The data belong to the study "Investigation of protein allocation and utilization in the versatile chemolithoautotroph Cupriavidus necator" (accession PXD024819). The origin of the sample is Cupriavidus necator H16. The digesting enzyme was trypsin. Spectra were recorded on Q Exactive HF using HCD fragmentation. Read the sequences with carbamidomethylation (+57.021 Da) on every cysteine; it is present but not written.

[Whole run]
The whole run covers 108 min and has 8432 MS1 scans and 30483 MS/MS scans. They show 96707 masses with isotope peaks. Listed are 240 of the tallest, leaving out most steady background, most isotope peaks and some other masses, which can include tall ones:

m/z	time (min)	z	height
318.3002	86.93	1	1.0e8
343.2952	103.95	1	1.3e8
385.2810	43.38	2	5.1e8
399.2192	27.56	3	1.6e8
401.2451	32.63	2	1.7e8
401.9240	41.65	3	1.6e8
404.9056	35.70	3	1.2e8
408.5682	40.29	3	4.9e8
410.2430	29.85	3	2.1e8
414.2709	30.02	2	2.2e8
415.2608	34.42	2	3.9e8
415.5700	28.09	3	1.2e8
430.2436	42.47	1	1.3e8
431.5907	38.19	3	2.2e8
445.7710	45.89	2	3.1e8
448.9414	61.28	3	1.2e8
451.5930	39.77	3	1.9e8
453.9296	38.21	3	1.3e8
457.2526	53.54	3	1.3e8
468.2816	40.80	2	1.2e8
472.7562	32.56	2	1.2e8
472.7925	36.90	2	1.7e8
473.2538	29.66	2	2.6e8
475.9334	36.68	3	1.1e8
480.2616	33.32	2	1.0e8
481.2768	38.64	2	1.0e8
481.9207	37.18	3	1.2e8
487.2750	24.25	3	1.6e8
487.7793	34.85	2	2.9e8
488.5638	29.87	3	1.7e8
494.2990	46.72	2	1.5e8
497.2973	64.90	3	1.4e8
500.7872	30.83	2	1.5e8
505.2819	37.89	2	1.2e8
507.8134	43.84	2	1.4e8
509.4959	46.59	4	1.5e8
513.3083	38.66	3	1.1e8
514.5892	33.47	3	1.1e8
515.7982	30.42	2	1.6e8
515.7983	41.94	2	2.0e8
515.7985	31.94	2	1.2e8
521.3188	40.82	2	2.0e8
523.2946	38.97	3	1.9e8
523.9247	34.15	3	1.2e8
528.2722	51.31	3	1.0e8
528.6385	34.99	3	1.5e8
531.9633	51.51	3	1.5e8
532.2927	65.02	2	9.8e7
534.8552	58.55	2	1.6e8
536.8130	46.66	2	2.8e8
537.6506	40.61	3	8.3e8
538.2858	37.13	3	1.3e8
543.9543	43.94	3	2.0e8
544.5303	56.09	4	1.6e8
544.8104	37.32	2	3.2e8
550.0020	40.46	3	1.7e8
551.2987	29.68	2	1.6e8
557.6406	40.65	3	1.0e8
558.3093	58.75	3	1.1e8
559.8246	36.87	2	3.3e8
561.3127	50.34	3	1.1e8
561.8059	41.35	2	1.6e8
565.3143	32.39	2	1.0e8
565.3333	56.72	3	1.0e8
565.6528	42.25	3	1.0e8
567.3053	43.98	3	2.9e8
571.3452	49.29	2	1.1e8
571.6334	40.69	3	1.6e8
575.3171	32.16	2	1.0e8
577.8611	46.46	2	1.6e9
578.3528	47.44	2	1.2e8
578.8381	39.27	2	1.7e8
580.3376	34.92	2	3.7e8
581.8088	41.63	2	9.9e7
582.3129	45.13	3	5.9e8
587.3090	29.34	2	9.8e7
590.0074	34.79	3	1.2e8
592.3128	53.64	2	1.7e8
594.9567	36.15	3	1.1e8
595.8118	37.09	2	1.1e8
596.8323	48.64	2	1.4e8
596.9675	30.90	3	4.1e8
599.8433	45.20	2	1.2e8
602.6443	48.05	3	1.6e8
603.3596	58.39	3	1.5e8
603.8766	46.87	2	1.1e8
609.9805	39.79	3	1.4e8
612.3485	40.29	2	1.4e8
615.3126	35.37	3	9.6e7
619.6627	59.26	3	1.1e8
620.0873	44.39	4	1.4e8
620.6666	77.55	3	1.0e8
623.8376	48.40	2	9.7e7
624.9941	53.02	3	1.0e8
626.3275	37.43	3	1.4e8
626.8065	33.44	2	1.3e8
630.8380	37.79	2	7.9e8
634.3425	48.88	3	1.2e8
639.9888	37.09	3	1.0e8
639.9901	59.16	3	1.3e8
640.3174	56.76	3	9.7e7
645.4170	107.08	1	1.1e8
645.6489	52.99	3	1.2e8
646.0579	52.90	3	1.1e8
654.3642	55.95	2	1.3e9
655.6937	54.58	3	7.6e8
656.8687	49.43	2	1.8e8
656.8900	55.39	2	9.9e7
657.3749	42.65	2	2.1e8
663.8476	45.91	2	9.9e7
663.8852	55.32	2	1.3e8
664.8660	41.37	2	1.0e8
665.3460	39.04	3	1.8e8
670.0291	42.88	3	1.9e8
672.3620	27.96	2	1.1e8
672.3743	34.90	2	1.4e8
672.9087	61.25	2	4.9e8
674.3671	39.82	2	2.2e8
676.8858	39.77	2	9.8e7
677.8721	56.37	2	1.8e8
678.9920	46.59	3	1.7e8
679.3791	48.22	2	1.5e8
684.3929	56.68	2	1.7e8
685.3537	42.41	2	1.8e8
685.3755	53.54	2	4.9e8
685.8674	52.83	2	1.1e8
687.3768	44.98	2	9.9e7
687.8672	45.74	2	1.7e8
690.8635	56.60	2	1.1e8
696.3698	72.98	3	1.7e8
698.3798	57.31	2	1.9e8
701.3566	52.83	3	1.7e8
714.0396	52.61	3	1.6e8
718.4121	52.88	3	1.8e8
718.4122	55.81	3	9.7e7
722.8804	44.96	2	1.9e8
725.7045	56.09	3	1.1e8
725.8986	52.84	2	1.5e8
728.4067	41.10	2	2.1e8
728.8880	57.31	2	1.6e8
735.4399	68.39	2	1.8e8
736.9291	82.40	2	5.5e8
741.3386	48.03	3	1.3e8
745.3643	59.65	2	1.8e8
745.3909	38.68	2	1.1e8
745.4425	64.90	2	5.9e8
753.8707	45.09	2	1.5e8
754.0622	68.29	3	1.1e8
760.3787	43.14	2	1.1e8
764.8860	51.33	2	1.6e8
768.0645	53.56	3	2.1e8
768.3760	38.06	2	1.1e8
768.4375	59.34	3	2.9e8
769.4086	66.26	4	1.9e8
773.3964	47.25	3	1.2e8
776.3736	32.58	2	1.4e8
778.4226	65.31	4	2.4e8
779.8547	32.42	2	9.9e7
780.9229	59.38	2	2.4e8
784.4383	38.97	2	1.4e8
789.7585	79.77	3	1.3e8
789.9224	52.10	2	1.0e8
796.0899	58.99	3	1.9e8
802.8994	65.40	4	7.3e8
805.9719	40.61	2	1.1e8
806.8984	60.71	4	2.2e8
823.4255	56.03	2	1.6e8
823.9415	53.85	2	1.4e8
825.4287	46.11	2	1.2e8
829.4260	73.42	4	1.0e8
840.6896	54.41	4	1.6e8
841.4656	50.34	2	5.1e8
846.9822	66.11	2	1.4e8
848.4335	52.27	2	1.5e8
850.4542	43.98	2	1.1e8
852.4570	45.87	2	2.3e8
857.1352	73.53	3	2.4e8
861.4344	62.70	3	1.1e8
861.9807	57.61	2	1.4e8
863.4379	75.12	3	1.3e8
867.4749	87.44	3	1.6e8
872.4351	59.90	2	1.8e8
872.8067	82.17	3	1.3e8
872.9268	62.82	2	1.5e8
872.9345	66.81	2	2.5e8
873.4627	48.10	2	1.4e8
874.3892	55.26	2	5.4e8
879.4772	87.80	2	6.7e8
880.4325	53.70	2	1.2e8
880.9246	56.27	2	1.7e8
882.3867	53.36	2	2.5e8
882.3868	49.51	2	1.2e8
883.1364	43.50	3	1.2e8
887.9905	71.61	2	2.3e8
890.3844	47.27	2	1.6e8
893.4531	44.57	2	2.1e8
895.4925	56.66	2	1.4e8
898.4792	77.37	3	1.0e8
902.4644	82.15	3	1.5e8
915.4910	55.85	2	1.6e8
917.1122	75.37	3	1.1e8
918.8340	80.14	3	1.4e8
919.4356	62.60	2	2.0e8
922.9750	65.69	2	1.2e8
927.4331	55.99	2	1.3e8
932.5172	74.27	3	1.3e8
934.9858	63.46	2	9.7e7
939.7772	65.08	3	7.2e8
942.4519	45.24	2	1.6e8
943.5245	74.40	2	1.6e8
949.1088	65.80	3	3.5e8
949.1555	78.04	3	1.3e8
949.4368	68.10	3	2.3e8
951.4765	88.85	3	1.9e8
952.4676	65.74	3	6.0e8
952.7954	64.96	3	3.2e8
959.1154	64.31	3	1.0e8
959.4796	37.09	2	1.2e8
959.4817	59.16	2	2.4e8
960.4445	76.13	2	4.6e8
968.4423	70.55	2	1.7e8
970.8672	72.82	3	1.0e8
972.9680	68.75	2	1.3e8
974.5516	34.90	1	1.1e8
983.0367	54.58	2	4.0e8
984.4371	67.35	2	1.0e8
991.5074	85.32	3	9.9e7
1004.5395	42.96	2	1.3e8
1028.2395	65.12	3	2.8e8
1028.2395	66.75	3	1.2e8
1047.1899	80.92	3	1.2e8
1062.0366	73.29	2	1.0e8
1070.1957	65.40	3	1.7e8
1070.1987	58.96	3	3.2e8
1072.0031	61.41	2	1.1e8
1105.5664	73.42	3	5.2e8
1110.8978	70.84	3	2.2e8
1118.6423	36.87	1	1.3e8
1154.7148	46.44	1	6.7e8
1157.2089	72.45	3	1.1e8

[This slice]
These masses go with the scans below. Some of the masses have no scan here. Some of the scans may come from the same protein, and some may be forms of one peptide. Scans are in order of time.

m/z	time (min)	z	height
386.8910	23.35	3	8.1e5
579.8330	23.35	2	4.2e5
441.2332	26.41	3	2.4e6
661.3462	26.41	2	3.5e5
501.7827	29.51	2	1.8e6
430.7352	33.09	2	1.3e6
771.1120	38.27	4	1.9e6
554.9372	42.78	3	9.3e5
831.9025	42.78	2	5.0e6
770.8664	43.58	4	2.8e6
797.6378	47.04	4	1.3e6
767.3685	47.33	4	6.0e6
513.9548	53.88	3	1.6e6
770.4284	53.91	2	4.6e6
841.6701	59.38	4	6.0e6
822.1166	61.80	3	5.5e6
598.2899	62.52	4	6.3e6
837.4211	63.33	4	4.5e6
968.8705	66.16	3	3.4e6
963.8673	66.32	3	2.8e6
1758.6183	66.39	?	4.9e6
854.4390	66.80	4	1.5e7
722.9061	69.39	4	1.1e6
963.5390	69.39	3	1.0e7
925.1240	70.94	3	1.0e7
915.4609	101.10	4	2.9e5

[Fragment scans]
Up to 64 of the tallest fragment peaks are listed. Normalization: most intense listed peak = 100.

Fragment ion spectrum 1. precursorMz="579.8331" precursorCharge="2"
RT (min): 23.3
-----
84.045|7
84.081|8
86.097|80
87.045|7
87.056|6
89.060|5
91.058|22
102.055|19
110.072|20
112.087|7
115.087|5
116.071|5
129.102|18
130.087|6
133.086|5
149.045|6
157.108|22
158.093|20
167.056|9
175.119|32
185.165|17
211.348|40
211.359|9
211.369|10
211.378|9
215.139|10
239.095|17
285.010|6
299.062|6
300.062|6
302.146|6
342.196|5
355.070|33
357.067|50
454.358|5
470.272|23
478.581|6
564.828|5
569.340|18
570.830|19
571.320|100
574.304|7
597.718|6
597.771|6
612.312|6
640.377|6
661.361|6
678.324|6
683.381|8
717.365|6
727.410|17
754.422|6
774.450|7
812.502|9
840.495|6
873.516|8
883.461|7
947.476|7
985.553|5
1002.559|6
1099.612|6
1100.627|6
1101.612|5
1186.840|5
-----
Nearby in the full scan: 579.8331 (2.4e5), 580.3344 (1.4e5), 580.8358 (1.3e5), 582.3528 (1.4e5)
Fragment annotation: 84.045 (imm E-H2O); 86.097 (imm L/I); 102.055 (imm E); 112.087 (imm R-NH3); 157.108 (y1-H2O); 158.093 (y1-NH3); 175.119 (y1); 302.146 (y3-NH3); 569.340 (b5); 570.830 (p-H2O++); 571.320 (p-NH3++); 640.377 (b6); 661.361 (y7); 727.410 (b7); 774.450 (y8); 812.502 (a8); 840.495 (b8); 873.516 (y9); 1002.559 (y10)
Top hit: REVIAASISGR (prob. 99%)
Source protein: Histidinol dehydrogenase (hisD, Q0K687)
Likely also present: RLAEVNAELEQHEAK/3 at m/z 579.64, with 470.272 (b4); 612.312 (y5); 683.381 (b6); 754.422 (b7); 883.461 (b8)

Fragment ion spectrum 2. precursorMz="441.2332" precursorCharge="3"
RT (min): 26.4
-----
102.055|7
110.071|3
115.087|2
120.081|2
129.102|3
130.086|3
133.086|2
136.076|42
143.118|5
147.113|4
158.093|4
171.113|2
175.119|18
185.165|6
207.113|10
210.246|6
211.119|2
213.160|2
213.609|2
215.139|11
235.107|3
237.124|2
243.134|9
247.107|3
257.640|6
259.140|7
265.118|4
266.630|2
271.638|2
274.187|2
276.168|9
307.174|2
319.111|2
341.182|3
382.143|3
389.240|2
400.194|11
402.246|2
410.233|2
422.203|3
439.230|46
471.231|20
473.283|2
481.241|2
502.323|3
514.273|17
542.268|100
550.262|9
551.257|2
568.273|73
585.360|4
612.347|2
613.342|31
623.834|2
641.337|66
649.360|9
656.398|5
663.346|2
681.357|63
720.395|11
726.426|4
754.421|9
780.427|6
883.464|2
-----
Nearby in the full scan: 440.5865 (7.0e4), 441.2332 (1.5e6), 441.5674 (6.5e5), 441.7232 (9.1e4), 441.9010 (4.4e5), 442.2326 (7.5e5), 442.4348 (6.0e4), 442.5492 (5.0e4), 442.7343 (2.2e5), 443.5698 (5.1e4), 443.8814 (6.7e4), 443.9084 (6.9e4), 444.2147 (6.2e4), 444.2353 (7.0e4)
Fragment annotation: 102.055 (imm E); 136.076 (imm Y); 143.118 (int AV-CO); 158.093 (y1-NH3); 171.113 (int AV); 175.119 (y1); 185.165 (int VL-CO); 211.119 (b2-NH3); 213.160 (int VL); 215.139 (int LE-CO); 237.124 (int YT-CO); 243.134 (int LE); 247.107 (int YT-H2O); 259.140 (y2-NH3); 265.118 (int YT); 271.638 (b6++); 276.168 (y2); 341.182 (y5++); 400.194 (b4); 422.203 (y3-NH3); 439.230 (y3); 471.231 (b5); 514.273 (a6); 542.268 (b6); 550.262 (y4-H2O); 568.273 (y4); 613.342 (a7); 641.337 (b7); 663.346 (y5-H2O); 681.357 (y5); 726.426 (a8); 754.421 (b8); 780.427 (y6); 883.464 (b9)
Top hit: ARGDAAVLEYTR (prob. 99%)
Source protein: Histidinol dehydrogenase (hisD, Q0K687)

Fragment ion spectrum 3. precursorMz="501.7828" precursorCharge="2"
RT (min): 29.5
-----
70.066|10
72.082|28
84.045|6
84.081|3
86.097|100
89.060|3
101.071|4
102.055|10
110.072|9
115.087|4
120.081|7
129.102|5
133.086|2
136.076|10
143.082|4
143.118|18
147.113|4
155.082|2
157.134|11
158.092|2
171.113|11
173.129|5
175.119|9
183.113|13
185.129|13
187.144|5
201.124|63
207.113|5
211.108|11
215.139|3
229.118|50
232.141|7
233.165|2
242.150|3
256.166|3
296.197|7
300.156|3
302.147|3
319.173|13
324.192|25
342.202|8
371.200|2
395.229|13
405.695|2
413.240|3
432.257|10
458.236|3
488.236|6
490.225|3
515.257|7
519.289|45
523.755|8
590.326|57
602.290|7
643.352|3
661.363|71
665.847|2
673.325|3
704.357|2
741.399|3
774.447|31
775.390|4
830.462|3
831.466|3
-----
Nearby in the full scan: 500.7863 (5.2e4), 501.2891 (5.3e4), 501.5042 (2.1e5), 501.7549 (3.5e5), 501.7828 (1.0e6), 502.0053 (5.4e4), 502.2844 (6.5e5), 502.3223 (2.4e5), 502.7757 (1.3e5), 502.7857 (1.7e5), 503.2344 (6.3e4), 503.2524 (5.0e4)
Relative to scan 1, this peptide measures about 156.10 Da lighter. Shared peaks include scan 1's y1, y7 and y8. Moved by the same mass: scan 1's b5 to 413.240 (b4 here).
Fragment annotation: 72.082 (imm V); 84.045 (imm E-H2O); 86.097 (imm L/I); 102.055 (a1); 115.087 (int AA-CO); 143.082 (int AA); 157.134 (int IA-CO); 158.092 (y1-NH3); 175.119 (y1); 185.129 (int IA); 201.124 (a2); 211.108 (b2-H2O); 229.118 (b2); 232.141 (y2); 256.166 (int IAA); 302.147 (y3-NH3); 319.173 (y3); 324.192 (b3-H2O); 342.202 (b3); 395.229 (b4-H2O); 413.240 (b4); 432.257 (y4); 519.289 (y5); 590.326 (y6); 643.352 (y7-H2O); 661.363 (y7); 774.447 (y8)
Top hit: EVIAASISGR (prob. 99%)
Source protein: Histidinol dehydrogenase (hisD, Q0K687)

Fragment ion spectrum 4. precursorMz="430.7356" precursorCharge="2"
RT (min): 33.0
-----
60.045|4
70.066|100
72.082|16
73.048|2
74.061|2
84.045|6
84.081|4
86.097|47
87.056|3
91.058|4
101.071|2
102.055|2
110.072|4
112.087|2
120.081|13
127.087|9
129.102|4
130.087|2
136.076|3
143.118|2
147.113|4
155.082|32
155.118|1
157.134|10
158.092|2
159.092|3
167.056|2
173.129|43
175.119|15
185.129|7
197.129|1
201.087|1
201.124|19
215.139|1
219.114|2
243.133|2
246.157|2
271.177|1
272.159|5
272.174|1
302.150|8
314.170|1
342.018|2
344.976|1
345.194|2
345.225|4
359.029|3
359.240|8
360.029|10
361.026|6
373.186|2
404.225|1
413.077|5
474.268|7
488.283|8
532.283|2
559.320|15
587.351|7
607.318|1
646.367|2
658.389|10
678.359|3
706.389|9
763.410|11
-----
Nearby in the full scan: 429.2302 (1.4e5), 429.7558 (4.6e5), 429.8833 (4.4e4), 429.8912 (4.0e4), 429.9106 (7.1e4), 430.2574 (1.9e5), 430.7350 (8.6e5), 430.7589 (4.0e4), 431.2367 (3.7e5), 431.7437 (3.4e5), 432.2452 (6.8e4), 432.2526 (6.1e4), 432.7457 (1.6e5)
Fragment annotation: 70.066 (imm P); 84.045 (imm E-H2O); 86.097 (imm L/I); 102.055 (imm E); 112.087 (imm R-NH3); 120.081 (imm F); 127.087 (a2); 155.082 (b2); 157.134 (int AL-CO); 158.092 (y1-NH3); 175.119 (y1); 185.129 (int AL); 201.087 (int AE); 219.114 (int FA); 271.177 (y2-NH3); 302.150 (b3); 314.170 (int EAL); 345.194 (a4); 359.240 (y3); 373.186 (b4); 488.283 (y4); 559.320 (y5); 706.389 (y6); 763.410 (y7)
Top hit: PGFAEALR (prob. 99%)
Source protein: Histidinol dehydrogenase (hisD, Q0K687)

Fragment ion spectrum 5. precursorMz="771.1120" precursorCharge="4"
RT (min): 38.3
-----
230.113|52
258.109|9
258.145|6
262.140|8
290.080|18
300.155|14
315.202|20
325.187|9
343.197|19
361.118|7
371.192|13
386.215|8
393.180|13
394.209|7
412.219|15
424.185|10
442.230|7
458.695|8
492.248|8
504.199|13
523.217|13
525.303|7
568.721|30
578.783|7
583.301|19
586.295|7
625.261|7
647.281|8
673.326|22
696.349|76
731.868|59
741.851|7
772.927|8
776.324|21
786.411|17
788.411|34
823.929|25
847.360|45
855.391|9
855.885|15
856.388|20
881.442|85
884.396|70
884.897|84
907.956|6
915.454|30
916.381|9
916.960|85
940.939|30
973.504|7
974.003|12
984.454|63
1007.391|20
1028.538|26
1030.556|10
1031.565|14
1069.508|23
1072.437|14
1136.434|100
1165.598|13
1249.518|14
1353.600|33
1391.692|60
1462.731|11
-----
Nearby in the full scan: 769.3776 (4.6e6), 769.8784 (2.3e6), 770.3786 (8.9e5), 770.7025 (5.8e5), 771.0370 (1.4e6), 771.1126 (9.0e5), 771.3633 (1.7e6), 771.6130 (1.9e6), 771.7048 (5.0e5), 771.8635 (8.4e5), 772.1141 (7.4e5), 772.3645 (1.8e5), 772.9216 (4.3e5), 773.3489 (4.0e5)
Fragment annotation: 258.109 (int AN[Deamidated]A); 290.080 (int CE); 300.155 (int IAN[Deamidated]); 361.118 (int EAC); 371.192 (int IAN[Deamidated]A); 386.215 (y3); 424.185 (b7++); 504.199 (b8++); 568.721 (b9++); 583.301 (y10++); 586.295 (y5); 625.261 (b10++); 647.281 (b5); 673.326 (y6); 696.349 (y12++); 731.868 (y13++); 776.324 (b6); 786.411 (y7); 788.411 (y14++); 823.929 (y15++); 847.360 (b7); 881.442 (y16++); 907.956 (y17-H2O++); 915.454 (y8); 916.960 (y17++); 973.504 (y18++); 974.003 (y18++ M+1); 1007.391 (b8); 1028.538 (y9); 1072.437 (b9-CH4SO); 1136.434 (b9); 1165.598 (y10); 1249.518 (b10); 1391.692 (y12); 1462.731 (y13)
Top hit: VRDM[Oxidation]EEACEIAN[Deamidated]AIAPEHLEISAENPR (prob. 99%)
Source protein: Histidinol dehydrogenase (hisD, Q0K687)

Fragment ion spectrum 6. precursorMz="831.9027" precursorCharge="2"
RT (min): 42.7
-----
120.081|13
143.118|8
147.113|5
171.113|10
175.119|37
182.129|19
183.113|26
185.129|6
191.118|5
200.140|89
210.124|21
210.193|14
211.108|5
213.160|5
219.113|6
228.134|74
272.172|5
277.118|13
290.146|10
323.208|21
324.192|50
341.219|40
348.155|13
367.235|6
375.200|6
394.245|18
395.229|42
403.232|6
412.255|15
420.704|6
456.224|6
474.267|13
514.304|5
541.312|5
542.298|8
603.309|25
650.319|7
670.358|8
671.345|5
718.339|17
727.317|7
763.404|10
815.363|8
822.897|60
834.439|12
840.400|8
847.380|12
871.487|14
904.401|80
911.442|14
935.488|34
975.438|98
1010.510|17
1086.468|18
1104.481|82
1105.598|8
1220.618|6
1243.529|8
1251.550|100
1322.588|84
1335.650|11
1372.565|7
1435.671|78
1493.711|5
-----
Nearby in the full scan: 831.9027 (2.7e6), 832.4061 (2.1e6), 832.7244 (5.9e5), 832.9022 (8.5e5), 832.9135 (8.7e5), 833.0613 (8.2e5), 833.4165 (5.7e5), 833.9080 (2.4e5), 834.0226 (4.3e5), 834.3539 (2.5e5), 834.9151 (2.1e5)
Fragment annotation: 120.081 (imm F); 175.119 (y1); 185.129 (int LA); 191.118 (int AF-CO); 200.140 (a2); 210.124 (b2-H2O); 211.108 (b2-NH3); 213.160 (int VL); 219.113 (int AF); 228.134 (b2); 277.118 (int FE); 290.146 (y2); 323.208 (b3-H2O); 324.192 (b3-NH3); 341.219 (b3); 348.155 (int AFE); 394.245 (b4-H2O); 395.229 (b4-NH3); 403.232 (y3); 412.255 (b4); 474.267 (y4); 541.312 (b5-H2O); 542.298 (b5-NH3); 603.309 (y5); 670.358 (b6-H2O); 671.345 (b6-NH3); 718.339 (y6); 822.897 (p-H2O++); 847.380 (y7); 904.401 (y8); 975.438 (y9); 1086.468 (y10-H2O); 1104.481 (y10); 1251.550 (y11); 1322.588 (y12); 1435.671 (y13)
Top hit: QVLAFEAGEDEAIDR (prob. 99%)
Source protein: Histidinol dehydrogenase (hisD, Q0K687)

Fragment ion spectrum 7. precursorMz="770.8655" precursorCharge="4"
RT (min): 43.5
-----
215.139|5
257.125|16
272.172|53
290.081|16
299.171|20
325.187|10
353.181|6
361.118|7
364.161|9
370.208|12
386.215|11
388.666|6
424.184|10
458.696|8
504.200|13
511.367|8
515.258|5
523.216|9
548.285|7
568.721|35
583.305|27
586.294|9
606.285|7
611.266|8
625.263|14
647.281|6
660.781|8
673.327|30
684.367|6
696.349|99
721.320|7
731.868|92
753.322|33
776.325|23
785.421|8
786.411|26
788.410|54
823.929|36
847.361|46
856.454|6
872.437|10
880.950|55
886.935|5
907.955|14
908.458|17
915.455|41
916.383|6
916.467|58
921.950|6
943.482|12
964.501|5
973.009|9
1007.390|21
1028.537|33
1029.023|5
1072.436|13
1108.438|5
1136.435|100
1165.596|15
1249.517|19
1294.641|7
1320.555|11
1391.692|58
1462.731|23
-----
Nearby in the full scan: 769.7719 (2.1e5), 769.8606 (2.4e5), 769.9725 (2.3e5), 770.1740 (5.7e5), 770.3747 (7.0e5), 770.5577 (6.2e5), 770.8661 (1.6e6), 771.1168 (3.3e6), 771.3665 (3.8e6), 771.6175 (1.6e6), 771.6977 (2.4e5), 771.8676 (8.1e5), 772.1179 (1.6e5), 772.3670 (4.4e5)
Against scan 5, the neutral mass is about 0.99 Da lighter. The peaks in common include that scan's y10, y10++, y12, y12++, y13, y13++, y14++ and y15++. Moved by the same mass, divided by the ion's charge: scan 5's y16++ to 880.950, y17++ to 916.467, y18++ to 973.009.
Fragment annotation: 257.125 (int ANA); 272.172 (y2); 290.081 (int CE); 299.171 (int IAN); 361.118 (int EAC); 364.161 (int PEH); 370.208 (int IANA); 386.215 (y3); 388.666 (b6++); 424.184 (b7++); 504.200 (b8++); 515.258 (y4); 568.721 (b9++); 583.305 (y10++); 586.294 (y5); 606.285 (int PEHLE); 625.263 (b10++); 647.281 (b5); 660.781 (b11++); 673.327 (y6); 696.349 (y12++); 731.868 (y13++); 753.322 (b13++); 776.325 (b6); 786.411 (y7); 788.410 (y14++); 823.929 (y15++); 847.361 (b7); 872.437 (y16-NH3++); 880.950 (y16++); 907.955 (y17-NH3++); 908.458 (y17-NH3++ M+1); 915.455 (y8); 916.467 (y17++); 964.501 (y18-NH3++); 973.009 (y18++); 1007.390 (b8); 1028.537 (y9); 1029.023 (y19-NH3++); 1072.436 (b9-CH4SO); 1108.438 (a9); 1136.435 (b9); 1165.596 (y10); 1249.517 (b10); 1294.641 (y11); 1320.555 (b11); 1391.692 (y12); 1462.731 (y13)
Top hit: VRDM[Oxidation]EEACEIANAIAPEHLEISAENPR (prob. 99%)
Source protein: Histidinol dehydrogenase (hisD, Q0K687)

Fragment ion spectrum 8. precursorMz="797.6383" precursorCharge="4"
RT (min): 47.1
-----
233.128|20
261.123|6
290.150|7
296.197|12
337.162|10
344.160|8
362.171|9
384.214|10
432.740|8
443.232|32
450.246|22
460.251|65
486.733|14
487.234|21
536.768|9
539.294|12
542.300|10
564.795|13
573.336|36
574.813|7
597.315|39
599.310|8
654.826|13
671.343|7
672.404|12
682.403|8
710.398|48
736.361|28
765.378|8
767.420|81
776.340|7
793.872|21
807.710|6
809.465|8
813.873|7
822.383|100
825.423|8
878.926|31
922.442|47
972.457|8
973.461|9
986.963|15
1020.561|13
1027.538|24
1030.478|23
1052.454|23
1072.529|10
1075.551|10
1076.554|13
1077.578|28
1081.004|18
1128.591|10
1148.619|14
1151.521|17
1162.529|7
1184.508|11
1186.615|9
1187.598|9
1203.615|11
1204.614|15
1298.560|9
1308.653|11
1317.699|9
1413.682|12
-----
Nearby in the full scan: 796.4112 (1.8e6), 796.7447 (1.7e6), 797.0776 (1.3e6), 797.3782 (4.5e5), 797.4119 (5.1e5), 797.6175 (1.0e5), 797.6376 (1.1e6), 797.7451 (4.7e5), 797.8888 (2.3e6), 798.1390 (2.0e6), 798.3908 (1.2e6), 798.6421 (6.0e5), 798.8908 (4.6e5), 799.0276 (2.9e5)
Fragment annotation: 233.128 (int PY-CO); 261.123 (int PY); 337.162 (b4); 344.160 (int PYT-H2O); 362.171 (int PYT); 384.214 (b8++); 432.740 (b9++); 450.246 (b5); 460.251 (y4); 539.294 (y10++); 564.795 (b11++); 573.336 (y5); 574.813 (y11++); 597.315 (b6); 599.310 (b12-H2O++); 654.826 (y12++); 672.404 (y6); 682.403 (a7); 710.398 (b7); 736.361 (y13++); 767.420 (b8); 793.872 (y14++); 807.710 (y22+++); 809.465 (y7); 813.873 (y15-NH3++); 822.383 (y15++); 878.926 (y16++); 922.442 (y17++); 986.963 (y18++); 1020.561 (y9); 1027.538 (b10); 1030.478 (y19++); 1077.578 (y10); 1081.004 (y20++); 1128.591 (b11); 1148.619 (y11); 1162.529 (y21++); 1308.653 (y12); 1413.682 (b14-H2O)
Top hit: HAGAIFLGPYTSESLGDYCAGPNHVLPTSR (prob. 99%)
Source protein: Histidinol dehydrogenase (hisD, Q0K687)
Likely also present: LGRPSGEGAM[Oxidation]VLQDEDILETIK/3 at m/z 796.41, with 825.423 (b9); 972.457 (b10); 1075.551 (y9); 1203.615 (y10)

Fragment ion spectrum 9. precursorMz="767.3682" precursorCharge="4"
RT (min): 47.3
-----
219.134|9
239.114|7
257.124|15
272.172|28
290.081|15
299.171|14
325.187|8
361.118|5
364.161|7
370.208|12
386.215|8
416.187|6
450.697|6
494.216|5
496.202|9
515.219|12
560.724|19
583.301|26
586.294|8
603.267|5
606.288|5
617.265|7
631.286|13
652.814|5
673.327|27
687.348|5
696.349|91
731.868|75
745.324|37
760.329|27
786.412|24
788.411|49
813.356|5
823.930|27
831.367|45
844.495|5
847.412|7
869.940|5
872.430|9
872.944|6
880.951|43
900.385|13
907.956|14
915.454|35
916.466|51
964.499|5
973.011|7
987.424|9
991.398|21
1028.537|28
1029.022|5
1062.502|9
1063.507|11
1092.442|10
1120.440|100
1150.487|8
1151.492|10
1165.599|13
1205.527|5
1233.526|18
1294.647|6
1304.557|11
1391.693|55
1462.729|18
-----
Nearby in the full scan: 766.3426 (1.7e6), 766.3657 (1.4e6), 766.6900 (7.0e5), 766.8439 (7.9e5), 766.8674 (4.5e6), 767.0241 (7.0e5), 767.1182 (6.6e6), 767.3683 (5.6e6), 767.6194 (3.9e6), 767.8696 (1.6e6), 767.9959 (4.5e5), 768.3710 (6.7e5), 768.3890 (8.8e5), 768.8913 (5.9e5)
Fragment annotation: 257.124 (int ANA); 272.172 (y2); 290.081 (int CE); 299.171 (int IAN); 361.118 (int EAC); 364.161 (int PEH); 370.208 (int IANA); 386.215 (y3); 416.187 (b7++); 496.202 (b8++); 560.724 (b9++); 583.301 (y10++); 586.294 (y5); 606.288 (int PEHLE); 617.265 (b10++); 631.286 (b5); 673.327 (y6); 687.348 (y12-H2O++); 696.349 (y12++); 731.868 (y13++); 745.324 (b13++); 760.329 (b6); 786.412 (y7); 788.411 (y14++); 813.356 (b7-H2O); 823.930 (y15++); 831.367 (b7); 872.430 (y16-NH3++); 880.951 (y16++); 907.956 (y17-NH3++); 915.454 (y8); 916.466 (y17++); 964.499 (y18-NH3++); 973.011 (y18++); 991.398 (b8); 1028.537 (y9); 1029.022 (y19-NH3++); 1092.442 (a9); 1120.440 (b9); 1165.599 (y10); 1205.527 (a10); 1233.526 (b10); 1294.647 (y11); 1304.557 (b11); 1391.693 (y12); 1462.729 (y13)
Top hit: VRDMEEACEIANAIAPEHLEISAENPR picked at isotope +2 (prob. 99%)
Source protein: Histidinol dehydrogenase (hisD, Q0K687)

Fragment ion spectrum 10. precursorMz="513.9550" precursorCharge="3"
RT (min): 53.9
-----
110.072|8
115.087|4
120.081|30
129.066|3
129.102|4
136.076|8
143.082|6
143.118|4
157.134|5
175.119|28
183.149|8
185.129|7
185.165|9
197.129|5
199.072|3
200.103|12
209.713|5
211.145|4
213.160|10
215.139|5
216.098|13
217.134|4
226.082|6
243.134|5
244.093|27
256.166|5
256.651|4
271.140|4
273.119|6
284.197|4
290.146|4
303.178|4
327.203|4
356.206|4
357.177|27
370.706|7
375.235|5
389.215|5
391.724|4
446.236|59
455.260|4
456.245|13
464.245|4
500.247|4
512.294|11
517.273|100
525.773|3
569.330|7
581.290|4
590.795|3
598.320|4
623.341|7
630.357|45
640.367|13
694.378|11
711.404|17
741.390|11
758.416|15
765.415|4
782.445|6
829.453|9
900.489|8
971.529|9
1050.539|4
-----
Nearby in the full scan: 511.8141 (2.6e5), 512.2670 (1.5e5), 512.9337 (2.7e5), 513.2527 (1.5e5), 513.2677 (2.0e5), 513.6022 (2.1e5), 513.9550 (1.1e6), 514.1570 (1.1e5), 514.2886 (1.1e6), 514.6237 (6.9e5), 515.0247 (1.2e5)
Fragment annotation: 115.087 (int AA-CO); 129.066 (int AG); 143.082 (int AA); 157.134 (int LA-CO); 175.119 (y1); 185.129 (int LA); 185.165 (int LV-CO); 200.103 (int AQ); 213.160 (int LV); 215.139 (int EL-CO); 216.098 (a2); 226.082 (b2-H2O); 243.134 (int EL); 244.093 (b2); 256.166 (int LAA); 271.140 (int AAQ); 273.119 (y2-NH3); 284.197 (int VLA); 290.146 (y2); 327.203 (int LAAA); 357.177 (b3); 370.706 (y7-H2O++); 389.215 (y3); 446.236 (y4); 456.245 (b4); 500.247 (y5-NH3); 517.273 (y5); 569.330 (b5); 623.341 (b6-NH3); 630.357 (y6); 640.367 (b6); 694.378 (b7-NH3); 711.404 (b7); 741.390 (y7-NH3); 758.416 (y7); 765.415 (b8-NH3); 782.445 (b8); 829.453 (y8); 900.489 (y9); 971.529 (y10)
Top hit: NELVLAAAQIAGVDR (prob. 99%)
Source protein: Histidinol dehydrogenase (hisD, Q0K687)

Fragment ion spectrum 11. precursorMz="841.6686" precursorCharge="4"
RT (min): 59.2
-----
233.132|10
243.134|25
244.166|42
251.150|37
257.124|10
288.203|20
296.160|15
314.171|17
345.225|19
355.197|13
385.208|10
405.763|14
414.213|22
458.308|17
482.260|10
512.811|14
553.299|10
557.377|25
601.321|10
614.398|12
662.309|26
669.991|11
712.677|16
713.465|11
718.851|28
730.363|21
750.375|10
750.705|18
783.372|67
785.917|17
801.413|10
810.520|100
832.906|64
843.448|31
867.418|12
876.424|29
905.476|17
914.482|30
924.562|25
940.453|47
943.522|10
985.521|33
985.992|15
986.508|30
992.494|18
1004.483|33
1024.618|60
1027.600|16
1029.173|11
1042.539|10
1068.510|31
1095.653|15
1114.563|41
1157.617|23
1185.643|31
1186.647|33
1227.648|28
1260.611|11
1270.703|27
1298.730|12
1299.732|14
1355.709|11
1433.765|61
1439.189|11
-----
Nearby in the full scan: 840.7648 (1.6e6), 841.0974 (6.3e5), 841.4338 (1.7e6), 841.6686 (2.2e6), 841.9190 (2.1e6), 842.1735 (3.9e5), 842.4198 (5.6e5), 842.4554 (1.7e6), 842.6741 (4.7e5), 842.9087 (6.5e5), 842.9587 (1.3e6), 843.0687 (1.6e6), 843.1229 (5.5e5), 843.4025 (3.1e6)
Fragment annotation: 243.134 (int LE); 244.166 (y2); 257.124 (int QQ); 296.160 (int ALE-H2O); 314.171 (int ALE); 355.197 (y3-H2O); 385.208 (int LEAA); 601.321 (y5); 662.309 (b12++); 669.991 (b18+++); 712.677 (b19+++); 718.851 (b13++); 730.363 (y6); 750.375 (b20+++); 750.705 (b20+++ M+1); 783.372 (b14++); 832.906 (b15++); 843.448 (y7); 867.418 (b16-H2O++); 876.424 (b16++); 914.482 (y8); 940.453 (b17++); 985.521 (y9); 1004.483 (b18++); 1068.510 (b19++); 1114.563 (y10); 1227.648 (y11); 1260.611 (b23++); 1355.709 (y12); 1439.189 (b26++)
Top hit: RFDRVEASSM[Oxidation]GALEVSQQQLEAALEDLEPK picked at isotope +1 (prob. 99%)
Source protein: Histidinol dehydrogenase (hisD, Q0K687)

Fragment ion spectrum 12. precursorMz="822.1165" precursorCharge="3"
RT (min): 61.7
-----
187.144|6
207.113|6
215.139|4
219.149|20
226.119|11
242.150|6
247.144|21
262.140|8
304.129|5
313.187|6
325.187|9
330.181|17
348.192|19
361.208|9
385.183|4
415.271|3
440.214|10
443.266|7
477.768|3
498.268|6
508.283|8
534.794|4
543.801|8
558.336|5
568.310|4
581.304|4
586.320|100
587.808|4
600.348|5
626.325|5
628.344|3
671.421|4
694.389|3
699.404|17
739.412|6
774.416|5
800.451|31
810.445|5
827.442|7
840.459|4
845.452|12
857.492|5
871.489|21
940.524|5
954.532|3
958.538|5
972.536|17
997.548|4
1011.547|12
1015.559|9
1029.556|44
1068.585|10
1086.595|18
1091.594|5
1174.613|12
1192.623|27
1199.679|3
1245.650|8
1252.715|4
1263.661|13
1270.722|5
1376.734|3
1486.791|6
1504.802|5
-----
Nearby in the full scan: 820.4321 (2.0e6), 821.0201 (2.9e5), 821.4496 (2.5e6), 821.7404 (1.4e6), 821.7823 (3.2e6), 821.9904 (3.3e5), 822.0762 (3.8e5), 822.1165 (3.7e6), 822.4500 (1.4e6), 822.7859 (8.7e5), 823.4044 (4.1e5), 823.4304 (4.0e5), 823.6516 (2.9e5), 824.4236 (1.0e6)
Fragment annotation: 187.144 (int TI-CO); 215.139 (int TI); 219.149 (a2); 226.119 (int PQ); 242.150 (int AIG); 247.144 (b2); 262.140 (y2); 313.187 (int QAI); 325.187 (int PQV); 330.181 (b3-H2O); 348.192 (b3); 361.208 (y3); 440.214 (int PQVD); 443.266 (b4-H2O); 477.768 (y9-H2O++); 568.310 (y5-H2O); 586.320 (y5); 587.808 (y11-H2O++); 628.344 (b7-H2O); 699.404 (y6); 774.416 (b8); 800.451 (y7); 827.442 (b9-H2O); 845.452 (b9); 871.489 (y8); 940.524 (b10-H2O); 954.532 (y9-H2O); 958.538 (b10); 972.536 (y9); 997.548 (b11-H2O); 1011.547 (y10-H2O); 1015.559 (b11); 1029.556 (y10); 1068.585 (b12-H2O); 1086.595 (b12); 1174.613 (y11-H2O); 1192.623 (y11); 1199.679 (b13); 1245.650 (y12-H2O); 1252.715 (b14-H2O); 1263.661 (y12); 1270.722 (b14); 1376.734 (y13); 1486.791 (y15-H2O); 1504.802 (y15)
Top hit: VFTIGGAQAIGALAYGTATLPQVDK picked at isotope +2 (prob. 99%)
Source protein: Histidinol dehydrogenase (hisD, Q0K687)

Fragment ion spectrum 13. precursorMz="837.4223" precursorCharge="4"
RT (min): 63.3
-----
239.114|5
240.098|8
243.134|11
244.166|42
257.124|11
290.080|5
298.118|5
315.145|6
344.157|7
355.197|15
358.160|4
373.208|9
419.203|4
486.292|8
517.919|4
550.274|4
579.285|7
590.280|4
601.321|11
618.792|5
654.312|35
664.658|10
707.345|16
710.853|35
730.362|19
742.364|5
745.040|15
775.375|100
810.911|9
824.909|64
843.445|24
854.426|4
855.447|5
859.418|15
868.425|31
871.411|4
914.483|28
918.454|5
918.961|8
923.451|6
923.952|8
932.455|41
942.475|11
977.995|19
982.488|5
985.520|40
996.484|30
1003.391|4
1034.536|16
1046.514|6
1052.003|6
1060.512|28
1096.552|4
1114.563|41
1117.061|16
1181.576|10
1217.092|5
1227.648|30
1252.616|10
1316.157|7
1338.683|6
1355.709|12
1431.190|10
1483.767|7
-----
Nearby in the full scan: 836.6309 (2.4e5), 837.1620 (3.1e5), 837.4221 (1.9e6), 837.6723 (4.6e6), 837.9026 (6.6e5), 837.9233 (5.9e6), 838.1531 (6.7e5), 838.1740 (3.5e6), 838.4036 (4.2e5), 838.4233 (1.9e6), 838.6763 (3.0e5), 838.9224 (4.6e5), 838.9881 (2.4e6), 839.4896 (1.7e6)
Fragment annotation: 243.134 (int LE); 244.166 (y2); 257.124 (int QQ); 344.157 (int SQQ); 355.197 (y3-H2O); 358.160 (int LED); 373.208 (y3); 419.203 (b3); 486.292 (y4); 550.274 (b15+++); 579.285 (b16+++); 590.280 (b10++); 601.321 (y5); 618.792 (b11++); 654.312 (b12++); 664.658 (b18+++); 707.345 (b19+++); 710.853 (b13++); 730.362 (y6); 745.040 (b20+++); 775.375 (b14++); 824.909 (b15++); 843.445 (y7); 859.418 (b16-H2O++); 868.425 (b16++); 914.483 (y8); 923.451 (b17-H2O++); 923.952 (b17-H2O++ M+1); 932.455 (b17++); 985.520 (y9); 996.484 (b18++); 1052.003 (b19-NH3++); 1060.512 (b19++); 1096.552 (y10-H2O); 1114.563 (y10); 1117.061 (b20++); 1181.576 (b21++); 1217.092 (b22++); 1227.648 (y11); 1252.616 (b23++); 1338.683 (y12-NH3); 1355.709 (y12); 1431.190 (b26++); 1483.767 (y13)
Top hit: RFDRVEASSMGALEVSQQQLEAALEDLEPK (prob. 99%)
Source protein: Histidinol dehydrogenase (hisD, Q0K687)

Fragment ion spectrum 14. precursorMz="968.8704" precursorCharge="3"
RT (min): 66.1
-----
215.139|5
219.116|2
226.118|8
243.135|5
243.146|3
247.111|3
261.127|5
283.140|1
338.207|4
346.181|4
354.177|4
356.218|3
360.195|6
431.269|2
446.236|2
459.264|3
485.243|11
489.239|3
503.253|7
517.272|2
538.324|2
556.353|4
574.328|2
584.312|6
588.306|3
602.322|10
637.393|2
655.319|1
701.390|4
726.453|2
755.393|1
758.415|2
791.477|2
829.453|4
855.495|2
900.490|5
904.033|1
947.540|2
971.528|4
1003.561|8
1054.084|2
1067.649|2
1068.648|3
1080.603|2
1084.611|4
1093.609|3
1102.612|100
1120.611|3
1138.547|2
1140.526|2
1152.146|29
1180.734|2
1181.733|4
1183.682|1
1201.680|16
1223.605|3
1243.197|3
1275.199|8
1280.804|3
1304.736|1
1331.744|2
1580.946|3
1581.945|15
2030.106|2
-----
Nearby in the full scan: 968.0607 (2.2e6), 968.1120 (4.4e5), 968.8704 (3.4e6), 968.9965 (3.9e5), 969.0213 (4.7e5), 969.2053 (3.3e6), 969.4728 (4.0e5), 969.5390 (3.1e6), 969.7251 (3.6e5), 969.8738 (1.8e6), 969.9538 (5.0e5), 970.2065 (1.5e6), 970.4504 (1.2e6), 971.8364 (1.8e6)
Against scan 10, the neutral mass is about 1364.75 Da heavier. The peaks in common include that scan's y4, y5, y7, y8, y9 and y10.
Fragment annotation: 215.139 (a2); 219.116 (int M[Oxidation]V-CO); 243.135 (b2); 247.111 (int M[Oxidation]V); 261.127 (int IM[Oxidation]); 338.207 (b3-H2O); 346.181 (int M[Oxidation]VV); 356.218 (b3); 360.195 (int IM[Oxidation]V); 446.236 (y4); 459.264 (int IM[Oxidation]VV); 485.243 (b4-H2O); 503.253 (b4); 517.272 (y5); 538.324 (b5-CH4SO); 574.328 (a5); 584.312 (b5-H2O); 602.322 (b5); 637.393 (b6-CH4SO); 701.390 (b6); 758.415 (y7); 829.453 (y8); 900.490 (y9); 947.540 (p-CH4SO+++); 971.528 (y10); 1003.561 (y20++); 1054.084 (y21++); 1084.611 (y11); 1093.609 (y22-H2O++); 1102.612 (y22++); 1152.146 (y23++); 1183.682 (y12); 1201.680 (y24++); 1243.197 (y25-CH4SO++); 1275.199 (y25++); 1331.744 (y26++)
Top hit: EIIM[Oxidation]VVPTPGGVRNELVLAAAQIAGVDR (prob. 99%)
Source protein: Histidinol dehydrogenase (hisD, Q0K687)

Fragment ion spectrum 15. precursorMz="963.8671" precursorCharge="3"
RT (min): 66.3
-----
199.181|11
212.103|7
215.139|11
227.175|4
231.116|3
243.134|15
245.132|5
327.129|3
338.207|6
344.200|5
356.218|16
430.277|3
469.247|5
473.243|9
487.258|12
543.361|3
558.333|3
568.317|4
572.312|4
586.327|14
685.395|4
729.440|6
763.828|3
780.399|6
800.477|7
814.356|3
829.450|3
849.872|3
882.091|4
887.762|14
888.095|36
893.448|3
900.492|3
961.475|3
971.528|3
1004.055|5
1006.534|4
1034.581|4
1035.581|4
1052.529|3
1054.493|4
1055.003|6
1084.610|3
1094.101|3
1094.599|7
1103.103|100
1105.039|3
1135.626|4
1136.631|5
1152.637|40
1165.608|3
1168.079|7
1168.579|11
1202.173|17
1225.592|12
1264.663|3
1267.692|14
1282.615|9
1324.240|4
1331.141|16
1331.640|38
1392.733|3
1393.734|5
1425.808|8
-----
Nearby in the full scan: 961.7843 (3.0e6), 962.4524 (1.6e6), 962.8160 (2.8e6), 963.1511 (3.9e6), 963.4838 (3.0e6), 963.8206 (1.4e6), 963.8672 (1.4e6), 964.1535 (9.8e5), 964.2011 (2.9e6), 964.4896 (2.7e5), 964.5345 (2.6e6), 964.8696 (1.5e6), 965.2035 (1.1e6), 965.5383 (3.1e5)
Against scan 14, the neutral mass is about 15.01 Da lighter. Shared peaks include scan 14's b2, b3, y8, y9, y10 and y11. Shifted by that mass, divided by the ion's charge: scan 14's y25++ to 1267.692, y26++ to 1324.240.
Fragment annotation: 199.181 (int II-CO); 212.103 (int PGG); 215.139 (a2); 227.175 (int II); 231.116 (int MV); 243.134 (b2); 245.132 (int IM); 338.207 (b3-H2O); 344.200 (int IMV); 356.218 (b3); 469.247 (b4-H2O); 487.258 (b4); 558.333 (a5); 568.317 (b5-H2O); 586.327 (b5); 685.395 (b6); 829.450 (y8); 900.492 (y9); 971.528 (y10); 1004.055 (y20++); 1084.610 (y11); 1094.101 (y22-H2O++); 1094.599 (b11); 1103.103 (y22++); 1152.637 (y23++); 1202.173 (y24++); 1267.692 (y25++); 1324.240 (y26++); 1425.808 (y14)
Top hit: EIIMVVPTPGGVRN[Deamidated]ELVLAAAQIAGVDR (prob. 85%)
Source protein: Histidinol dehydrogenase (hisD, Q0K687)

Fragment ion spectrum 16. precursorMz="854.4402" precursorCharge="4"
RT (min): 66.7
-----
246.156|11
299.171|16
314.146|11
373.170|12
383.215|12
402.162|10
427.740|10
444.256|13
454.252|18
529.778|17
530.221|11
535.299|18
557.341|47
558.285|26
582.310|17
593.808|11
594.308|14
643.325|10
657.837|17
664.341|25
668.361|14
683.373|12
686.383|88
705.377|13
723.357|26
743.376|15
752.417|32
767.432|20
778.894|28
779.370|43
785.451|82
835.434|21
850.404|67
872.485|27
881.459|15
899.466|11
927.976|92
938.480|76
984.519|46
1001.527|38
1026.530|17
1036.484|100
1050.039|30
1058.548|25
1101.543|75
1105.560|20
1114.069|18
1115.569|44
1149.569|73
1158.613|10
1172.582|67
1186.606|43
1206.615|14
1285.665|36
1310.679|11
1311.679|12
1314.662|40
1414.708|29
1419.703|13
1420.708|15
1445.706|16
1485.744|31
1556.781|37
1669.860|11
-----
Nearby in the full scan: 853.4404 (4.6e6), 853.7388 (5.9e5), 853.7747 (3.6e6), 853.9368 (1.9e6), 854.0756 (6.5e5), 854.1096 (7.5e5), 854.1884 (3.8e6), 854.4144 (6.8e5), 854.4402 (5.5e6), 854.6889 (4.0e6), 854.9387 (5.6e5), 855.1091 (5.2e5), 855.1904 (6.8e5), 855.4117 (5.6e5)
Fragment annotation: 246.156 (y2); 299.171 (int LGQ); 314.146 (b3-NH3); 373.170 (int VSEG); 383.215 (y3); 427.740 (b8-H2O++); 444.256 (b4); 454.252 (y4); 529.778 (b10++); 557.341 (b5); 558.285 (b11++); 582.310 (y5); 593.808 (b12++); 594.308 (b12++ M+1); 657.837 (b13++); 686.383 (b6); 723.357 (b14++); 743.376 (y14++); 752.417 (y7); 778.894 (y15++); 785.451 (b7); 835.434 (y16++); 872.485 (b8); 881.459 (y8); 899.466 (y17++); 927.976 (y18++); 938.480 (y9); 984.519 (y19++); 1001.527 (b9); 1050.039 (y20++); 1058.548 (b10); 1101.543 (y10); 1105.560 (y21-NH3++); 1114.069 (y21++); 1115.569 (b11); 1158.613 (a12); 1172.582 (y11); 1186.606 (b12); 1206.615 (y24++); 1285.665 (y12); 1314.662 (b13); 1414.708 (y13); 1419.703 (y28-H2O++); 1445.706 (b14); 1485.744 (y14); 1556.781 (y15); 1669.860 (y16)
Top hit: RSSLIEVSEGGAQMLGQIAAELAYGEGLQAHAR picked at isotope +2 (prob. 99%)
Source protein: Histidinol dehydrogenase (hisD, Q0K687)

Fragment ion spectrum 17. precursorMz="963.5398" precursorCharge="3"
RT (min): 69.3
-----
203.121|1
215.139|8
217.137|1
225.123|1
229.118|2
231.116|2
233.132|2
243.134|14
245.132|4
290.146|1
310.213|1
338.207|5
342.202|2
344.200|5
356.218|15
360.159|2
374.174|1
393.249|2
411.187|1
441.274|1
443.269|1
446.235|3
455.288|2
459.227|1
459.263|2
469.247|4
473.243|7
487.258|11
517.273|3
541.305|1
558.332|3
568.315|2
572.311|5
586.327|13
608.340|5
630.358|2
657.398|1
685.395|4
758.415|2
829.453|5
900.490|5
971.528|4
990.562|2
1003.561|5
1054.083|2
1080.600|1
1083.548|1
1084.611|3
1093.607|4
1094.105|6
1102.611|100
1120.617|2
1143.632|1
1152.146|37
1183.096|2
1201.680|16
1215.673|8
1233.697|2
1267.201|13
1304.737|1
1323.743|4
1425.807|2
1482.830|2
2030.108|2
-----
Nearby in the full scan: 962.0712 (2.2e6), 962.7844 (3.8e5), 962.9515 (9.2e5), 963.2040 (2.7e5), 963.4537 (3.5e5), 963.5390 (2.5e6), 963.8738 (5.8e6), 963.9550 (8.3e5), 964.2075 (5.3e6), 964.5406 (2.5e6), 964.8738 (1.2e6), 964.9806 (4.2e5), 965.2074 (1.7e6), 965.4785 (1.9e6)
Compared with scan 15, this peptide measures about 0.98 Da lighter. Recurring here: that scan's b4, b5, b6, y8, y9, y10, y11 and y14. Shifted by that mass, divided by the ion's charge: that scan's y20++ to 1003.561, y22++ to 1102.611, y23++ to 1152.146, y24++ to 1201.680, y25++ to 1267.201.
Fragment annotation: 203.121 (int MV-CO); 215.139 (a2); 217.137 (int IM-CO); 225.123 (b2-H2O); 231.116 (int MV); 243.134 (b2); 245.132 (int IM); 290.146 (y2); 338.207 (b3-H2O); 342.202 (int ELV); 344.200 (int IMV); 356.218 (b3); 443.269 (int IMVV); 446.235 (y4); 455.288 (int ELVL); 459.263 (a4); 469.247 (b4-H2O); 487.258 (b4); 517.273 (y5); 558.332 (a5); 568.315 (b5-H2O); 586.327 (b5); 630.358 (y6); 657.398 (a6); 685.395 (b6); 758.415 (y7); 829.453 (y8); 900.490 (y9); 971.528 (y10); 1003.561 (y20++); 1054.083 (y21++); 1084.611 (y11); 1093.607 (y22-H2O++); 1094.105 (y22-NH3++); 1102.611 (y22++); 1143.632 (y23-NH3++); 1152.146 (y23++); 1201.680 (y24++); 1267.201 (y25++); 1323.743 (y26++); 1425.807 (y14)
Top hit: EIIMVVPTPGGVRNELVLAAAQIAGVDR (prob. 99%)
Source protein: Histidinol dehydrogenase (hisD, Q0K687)

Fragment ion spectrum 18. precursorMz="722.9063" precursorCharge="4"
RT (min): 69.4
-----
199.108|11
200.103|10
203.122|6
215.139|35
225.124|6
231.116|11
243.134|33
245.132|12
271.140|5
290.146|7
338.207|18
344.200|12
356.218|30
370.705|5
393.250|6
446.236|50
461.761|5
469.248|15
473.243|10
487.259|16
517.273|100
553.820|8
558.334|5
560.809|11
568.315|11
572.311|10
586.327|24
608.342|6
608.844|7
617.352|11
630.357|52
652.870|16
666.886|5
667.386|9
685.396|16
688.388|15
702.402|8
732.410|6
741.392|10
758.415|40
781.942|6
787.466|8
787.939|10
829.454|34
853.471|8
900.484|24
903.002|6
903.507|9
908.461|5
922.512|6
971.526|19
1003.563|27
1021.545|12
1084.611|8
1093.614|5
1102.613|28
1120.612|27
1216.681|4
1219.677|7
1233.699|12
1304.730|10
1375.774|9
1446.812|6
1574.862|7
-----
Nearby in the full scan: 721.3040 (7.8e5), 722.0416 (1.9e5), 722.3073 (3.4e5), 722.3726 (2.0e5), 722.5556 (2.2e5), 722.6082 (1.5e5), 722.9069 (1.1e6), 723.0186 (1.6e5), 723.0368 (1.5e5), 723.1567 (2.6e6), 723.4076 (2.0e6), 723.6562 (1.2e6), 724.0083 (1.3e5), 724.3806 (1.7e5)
The same neutral mass as scan 17, in a different charge state and at about the same time. Shared peaks include scan 17's y6, y7, y8, y9, y10, y11, y20++ and y22++.
Fragment annotation: 199.108 (int PT); 200.103 (int AQ); 203.122 (int MV-CO); 215.139 (a2); 225.124 (b2-H2O); 231.116 (int MV); 243.134 (b2); 245.132 (int IM); 271.140 (int AAQ); 290.146 (y2); 338.207 (b3-H2O); 344.200 (int IMV); 356.218 (b3); 370.705 (y7-H2O++); 446.236 (y4); 469.248 (b4-H2O); 487.259 (b4); 517.273 (y5); 558.334 (a5); 568.315 (b5-H2O); 586.327 (b5); 630.357 (y6); 667.386 (b6-H2O); 685.396 (b6); 732.410 (b14++); 741.392 (y7-NH3); 758.415 (y7); 829.454 (y8); 853.471 (b16++); 900.484 (y9); 903.002 (b17++); 903.507 (b17++ M+1); 971.526 (y10); 1003.563 (y20++); 1084.611 (y11); 1093.614 (y22-H2O++); 1102.613 (y22++)
Top hit: EIIMVVPTPGGVRNELVLAAAQIAGVDR (prob. 99%)
Source protein: Histidinol dehydrogenase (hisD, Q0K687)

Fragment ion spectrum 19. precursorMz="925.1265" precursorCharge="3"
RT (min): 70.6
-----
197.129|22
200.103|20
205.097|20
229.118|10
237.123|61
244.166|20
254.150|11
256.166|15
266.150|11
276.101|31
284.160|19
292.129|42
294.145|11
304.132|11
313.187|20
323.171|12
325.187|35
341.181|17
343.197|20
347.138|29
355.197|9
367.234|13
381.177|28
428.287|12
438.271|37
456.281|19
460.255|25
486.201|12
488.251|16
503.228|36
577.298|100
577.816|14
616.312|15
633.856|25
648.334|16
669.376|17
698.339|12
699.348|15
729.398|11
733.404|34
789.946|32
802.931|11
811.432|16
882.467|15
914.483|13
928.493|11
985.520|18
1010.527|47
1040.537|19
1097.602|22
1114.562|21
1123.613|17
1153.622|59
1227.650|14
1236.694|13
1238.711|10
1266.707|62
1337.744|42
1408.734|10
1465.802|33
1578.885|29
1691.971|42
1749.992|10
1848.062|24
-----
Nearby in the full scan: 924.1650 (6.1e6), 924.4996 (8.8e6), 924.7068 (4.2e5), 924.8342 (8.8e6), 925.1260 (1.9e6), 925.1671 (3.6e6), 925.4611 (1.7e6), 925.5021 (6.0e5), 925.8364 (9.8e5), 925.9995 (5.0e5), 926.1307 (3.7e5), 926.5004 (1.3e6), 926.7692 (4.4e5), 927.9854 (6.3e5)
Fragment annotation: 229.118 (b2); 244.166 (y2); 355.197 (y3-H2O); 914.483 (y8); 985.520 (y9); 1114.562 (y10); 1227.650 (y11)
Top hit: VEASSMGALEVSQQQLEAALEDLEPK picked at isotope +1 (prob. 60%)
Source protein: Histidinol dehydrogenase (hisD, Q0K687), if the peptide is right

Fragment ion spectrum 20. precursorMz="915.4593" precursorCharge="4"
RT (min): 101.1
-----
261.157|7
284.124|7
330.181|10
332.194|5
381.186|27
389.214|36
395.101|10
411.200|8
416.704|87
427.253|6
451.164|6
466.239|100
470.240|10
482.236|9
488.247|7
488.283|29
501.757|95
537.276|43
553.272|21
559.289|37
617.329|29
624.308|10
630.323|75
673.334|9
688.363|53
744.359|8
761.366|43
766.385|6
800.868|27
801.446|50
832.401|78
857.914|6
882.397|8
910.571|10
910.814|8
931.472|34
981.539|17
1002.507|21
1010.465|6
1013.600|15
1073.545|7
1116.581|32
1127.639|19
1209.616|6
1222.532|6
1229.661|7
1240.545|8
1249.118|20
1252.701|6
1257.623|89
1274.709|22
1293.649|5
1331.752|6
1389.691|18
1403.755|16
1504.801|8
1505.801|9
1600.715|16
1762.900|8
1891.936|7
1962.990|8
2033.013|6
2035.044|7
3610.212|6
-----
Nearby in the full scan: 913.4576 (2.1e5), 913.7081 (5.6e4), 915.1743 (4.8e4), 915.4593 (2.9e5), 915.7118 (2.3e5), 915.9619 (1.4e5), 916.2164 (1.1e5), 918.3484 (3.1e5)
Fragment annotation: none made
Top hit: unassigned

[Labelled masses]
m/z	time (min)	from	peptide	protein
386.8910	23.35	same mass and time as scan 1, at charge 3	REVIAASISGR	hisD
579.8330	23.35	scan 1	REVIAASISGR	hisD
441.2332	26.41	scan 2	ARGDAAVLEYTR	hisD
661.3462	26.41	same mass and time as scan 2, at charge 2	ARGDAAVLEYTR	hisD
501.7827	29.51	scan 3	EVIAASISGR	hisD
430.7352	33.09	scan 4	PGFAEALR	hisD
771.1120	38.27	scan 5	VRDM[Oxidation]EEACEIAN[Deamidated]AIAPEHLEISAENPR	hisD
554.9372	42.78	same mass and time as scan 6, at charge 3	QVLAFEAGEDEAIDR	hisD
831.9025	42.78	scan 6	QVLAFEAGEDEAIDR	hisD
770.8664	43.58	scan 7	VRDM[Oxidation]EEACEIANAIAPEHLEISAENPR	hisD
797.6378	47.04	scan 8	HAGAIFLGPYTSESLGDYCAGPNHVLPTSR	hisD
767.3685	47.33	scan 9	VRDMEEACEIANAIAPEHLEISAENPR picked at isotope +2	hisD
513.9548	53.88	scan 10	NELVLAAAQIAGVDR	hisD
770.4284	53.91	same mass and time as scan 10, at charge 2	NELVLAAAQIAGVDR	hisD
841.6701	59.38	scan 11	RFDRVEASSM[Oxidation]GALEVSQQQLEAALEDLEPK picked at isotope +1	hisD
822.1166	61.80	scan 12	VFTIGGAQAIGALAYGTATLPQVDK picked at isotope +2	hisD
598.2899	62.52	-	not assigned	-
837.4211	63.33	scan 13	RFDRVEASSMGALEVSQQQLEAALEDLEPK	hisD
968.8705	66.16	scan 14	EIIM[Oxidation]VVPTPGGVRNELVLAAAQIAGVDR	hisD
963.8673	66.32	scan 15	EIIMVVPTPGGVRN[Deamidated]ELVLAAAQIAGVDR	hisD
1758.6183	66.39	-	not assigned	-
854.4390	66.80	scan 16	RSSLIEVSEGGAQMLGQIAAELAYGEGLQAHAR picked at isotope +2	hisD
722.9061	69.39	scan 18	EIIMVVPTPGGVRNELVLAAAQIAGVDR	hisD
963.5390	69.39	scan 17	EIIMVVPTPGGVRNELVLAAAQIAGVDR	hisD
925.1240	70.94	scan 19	VEASSMGALEVSQQQLEAALEDLEPK picked at isotope +1 (uncertain)	hisD, if the peptide is right
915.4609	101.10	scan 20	not assigned	-

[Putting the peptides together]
- Scans 1, 2, 3, 4, 5, 6, 7, 8, 9, 10, 11, 12, 13, 14, 15, 16, 17 and 18: 12 peptides of Histidinol dehydrogenase (hisD, Q0K687). These scans cover residues 19-41, 52-93, 170-222, 309-319, 325-351, 359-388 and 404-436 of its 446 residues. Scan 19 may belong here too.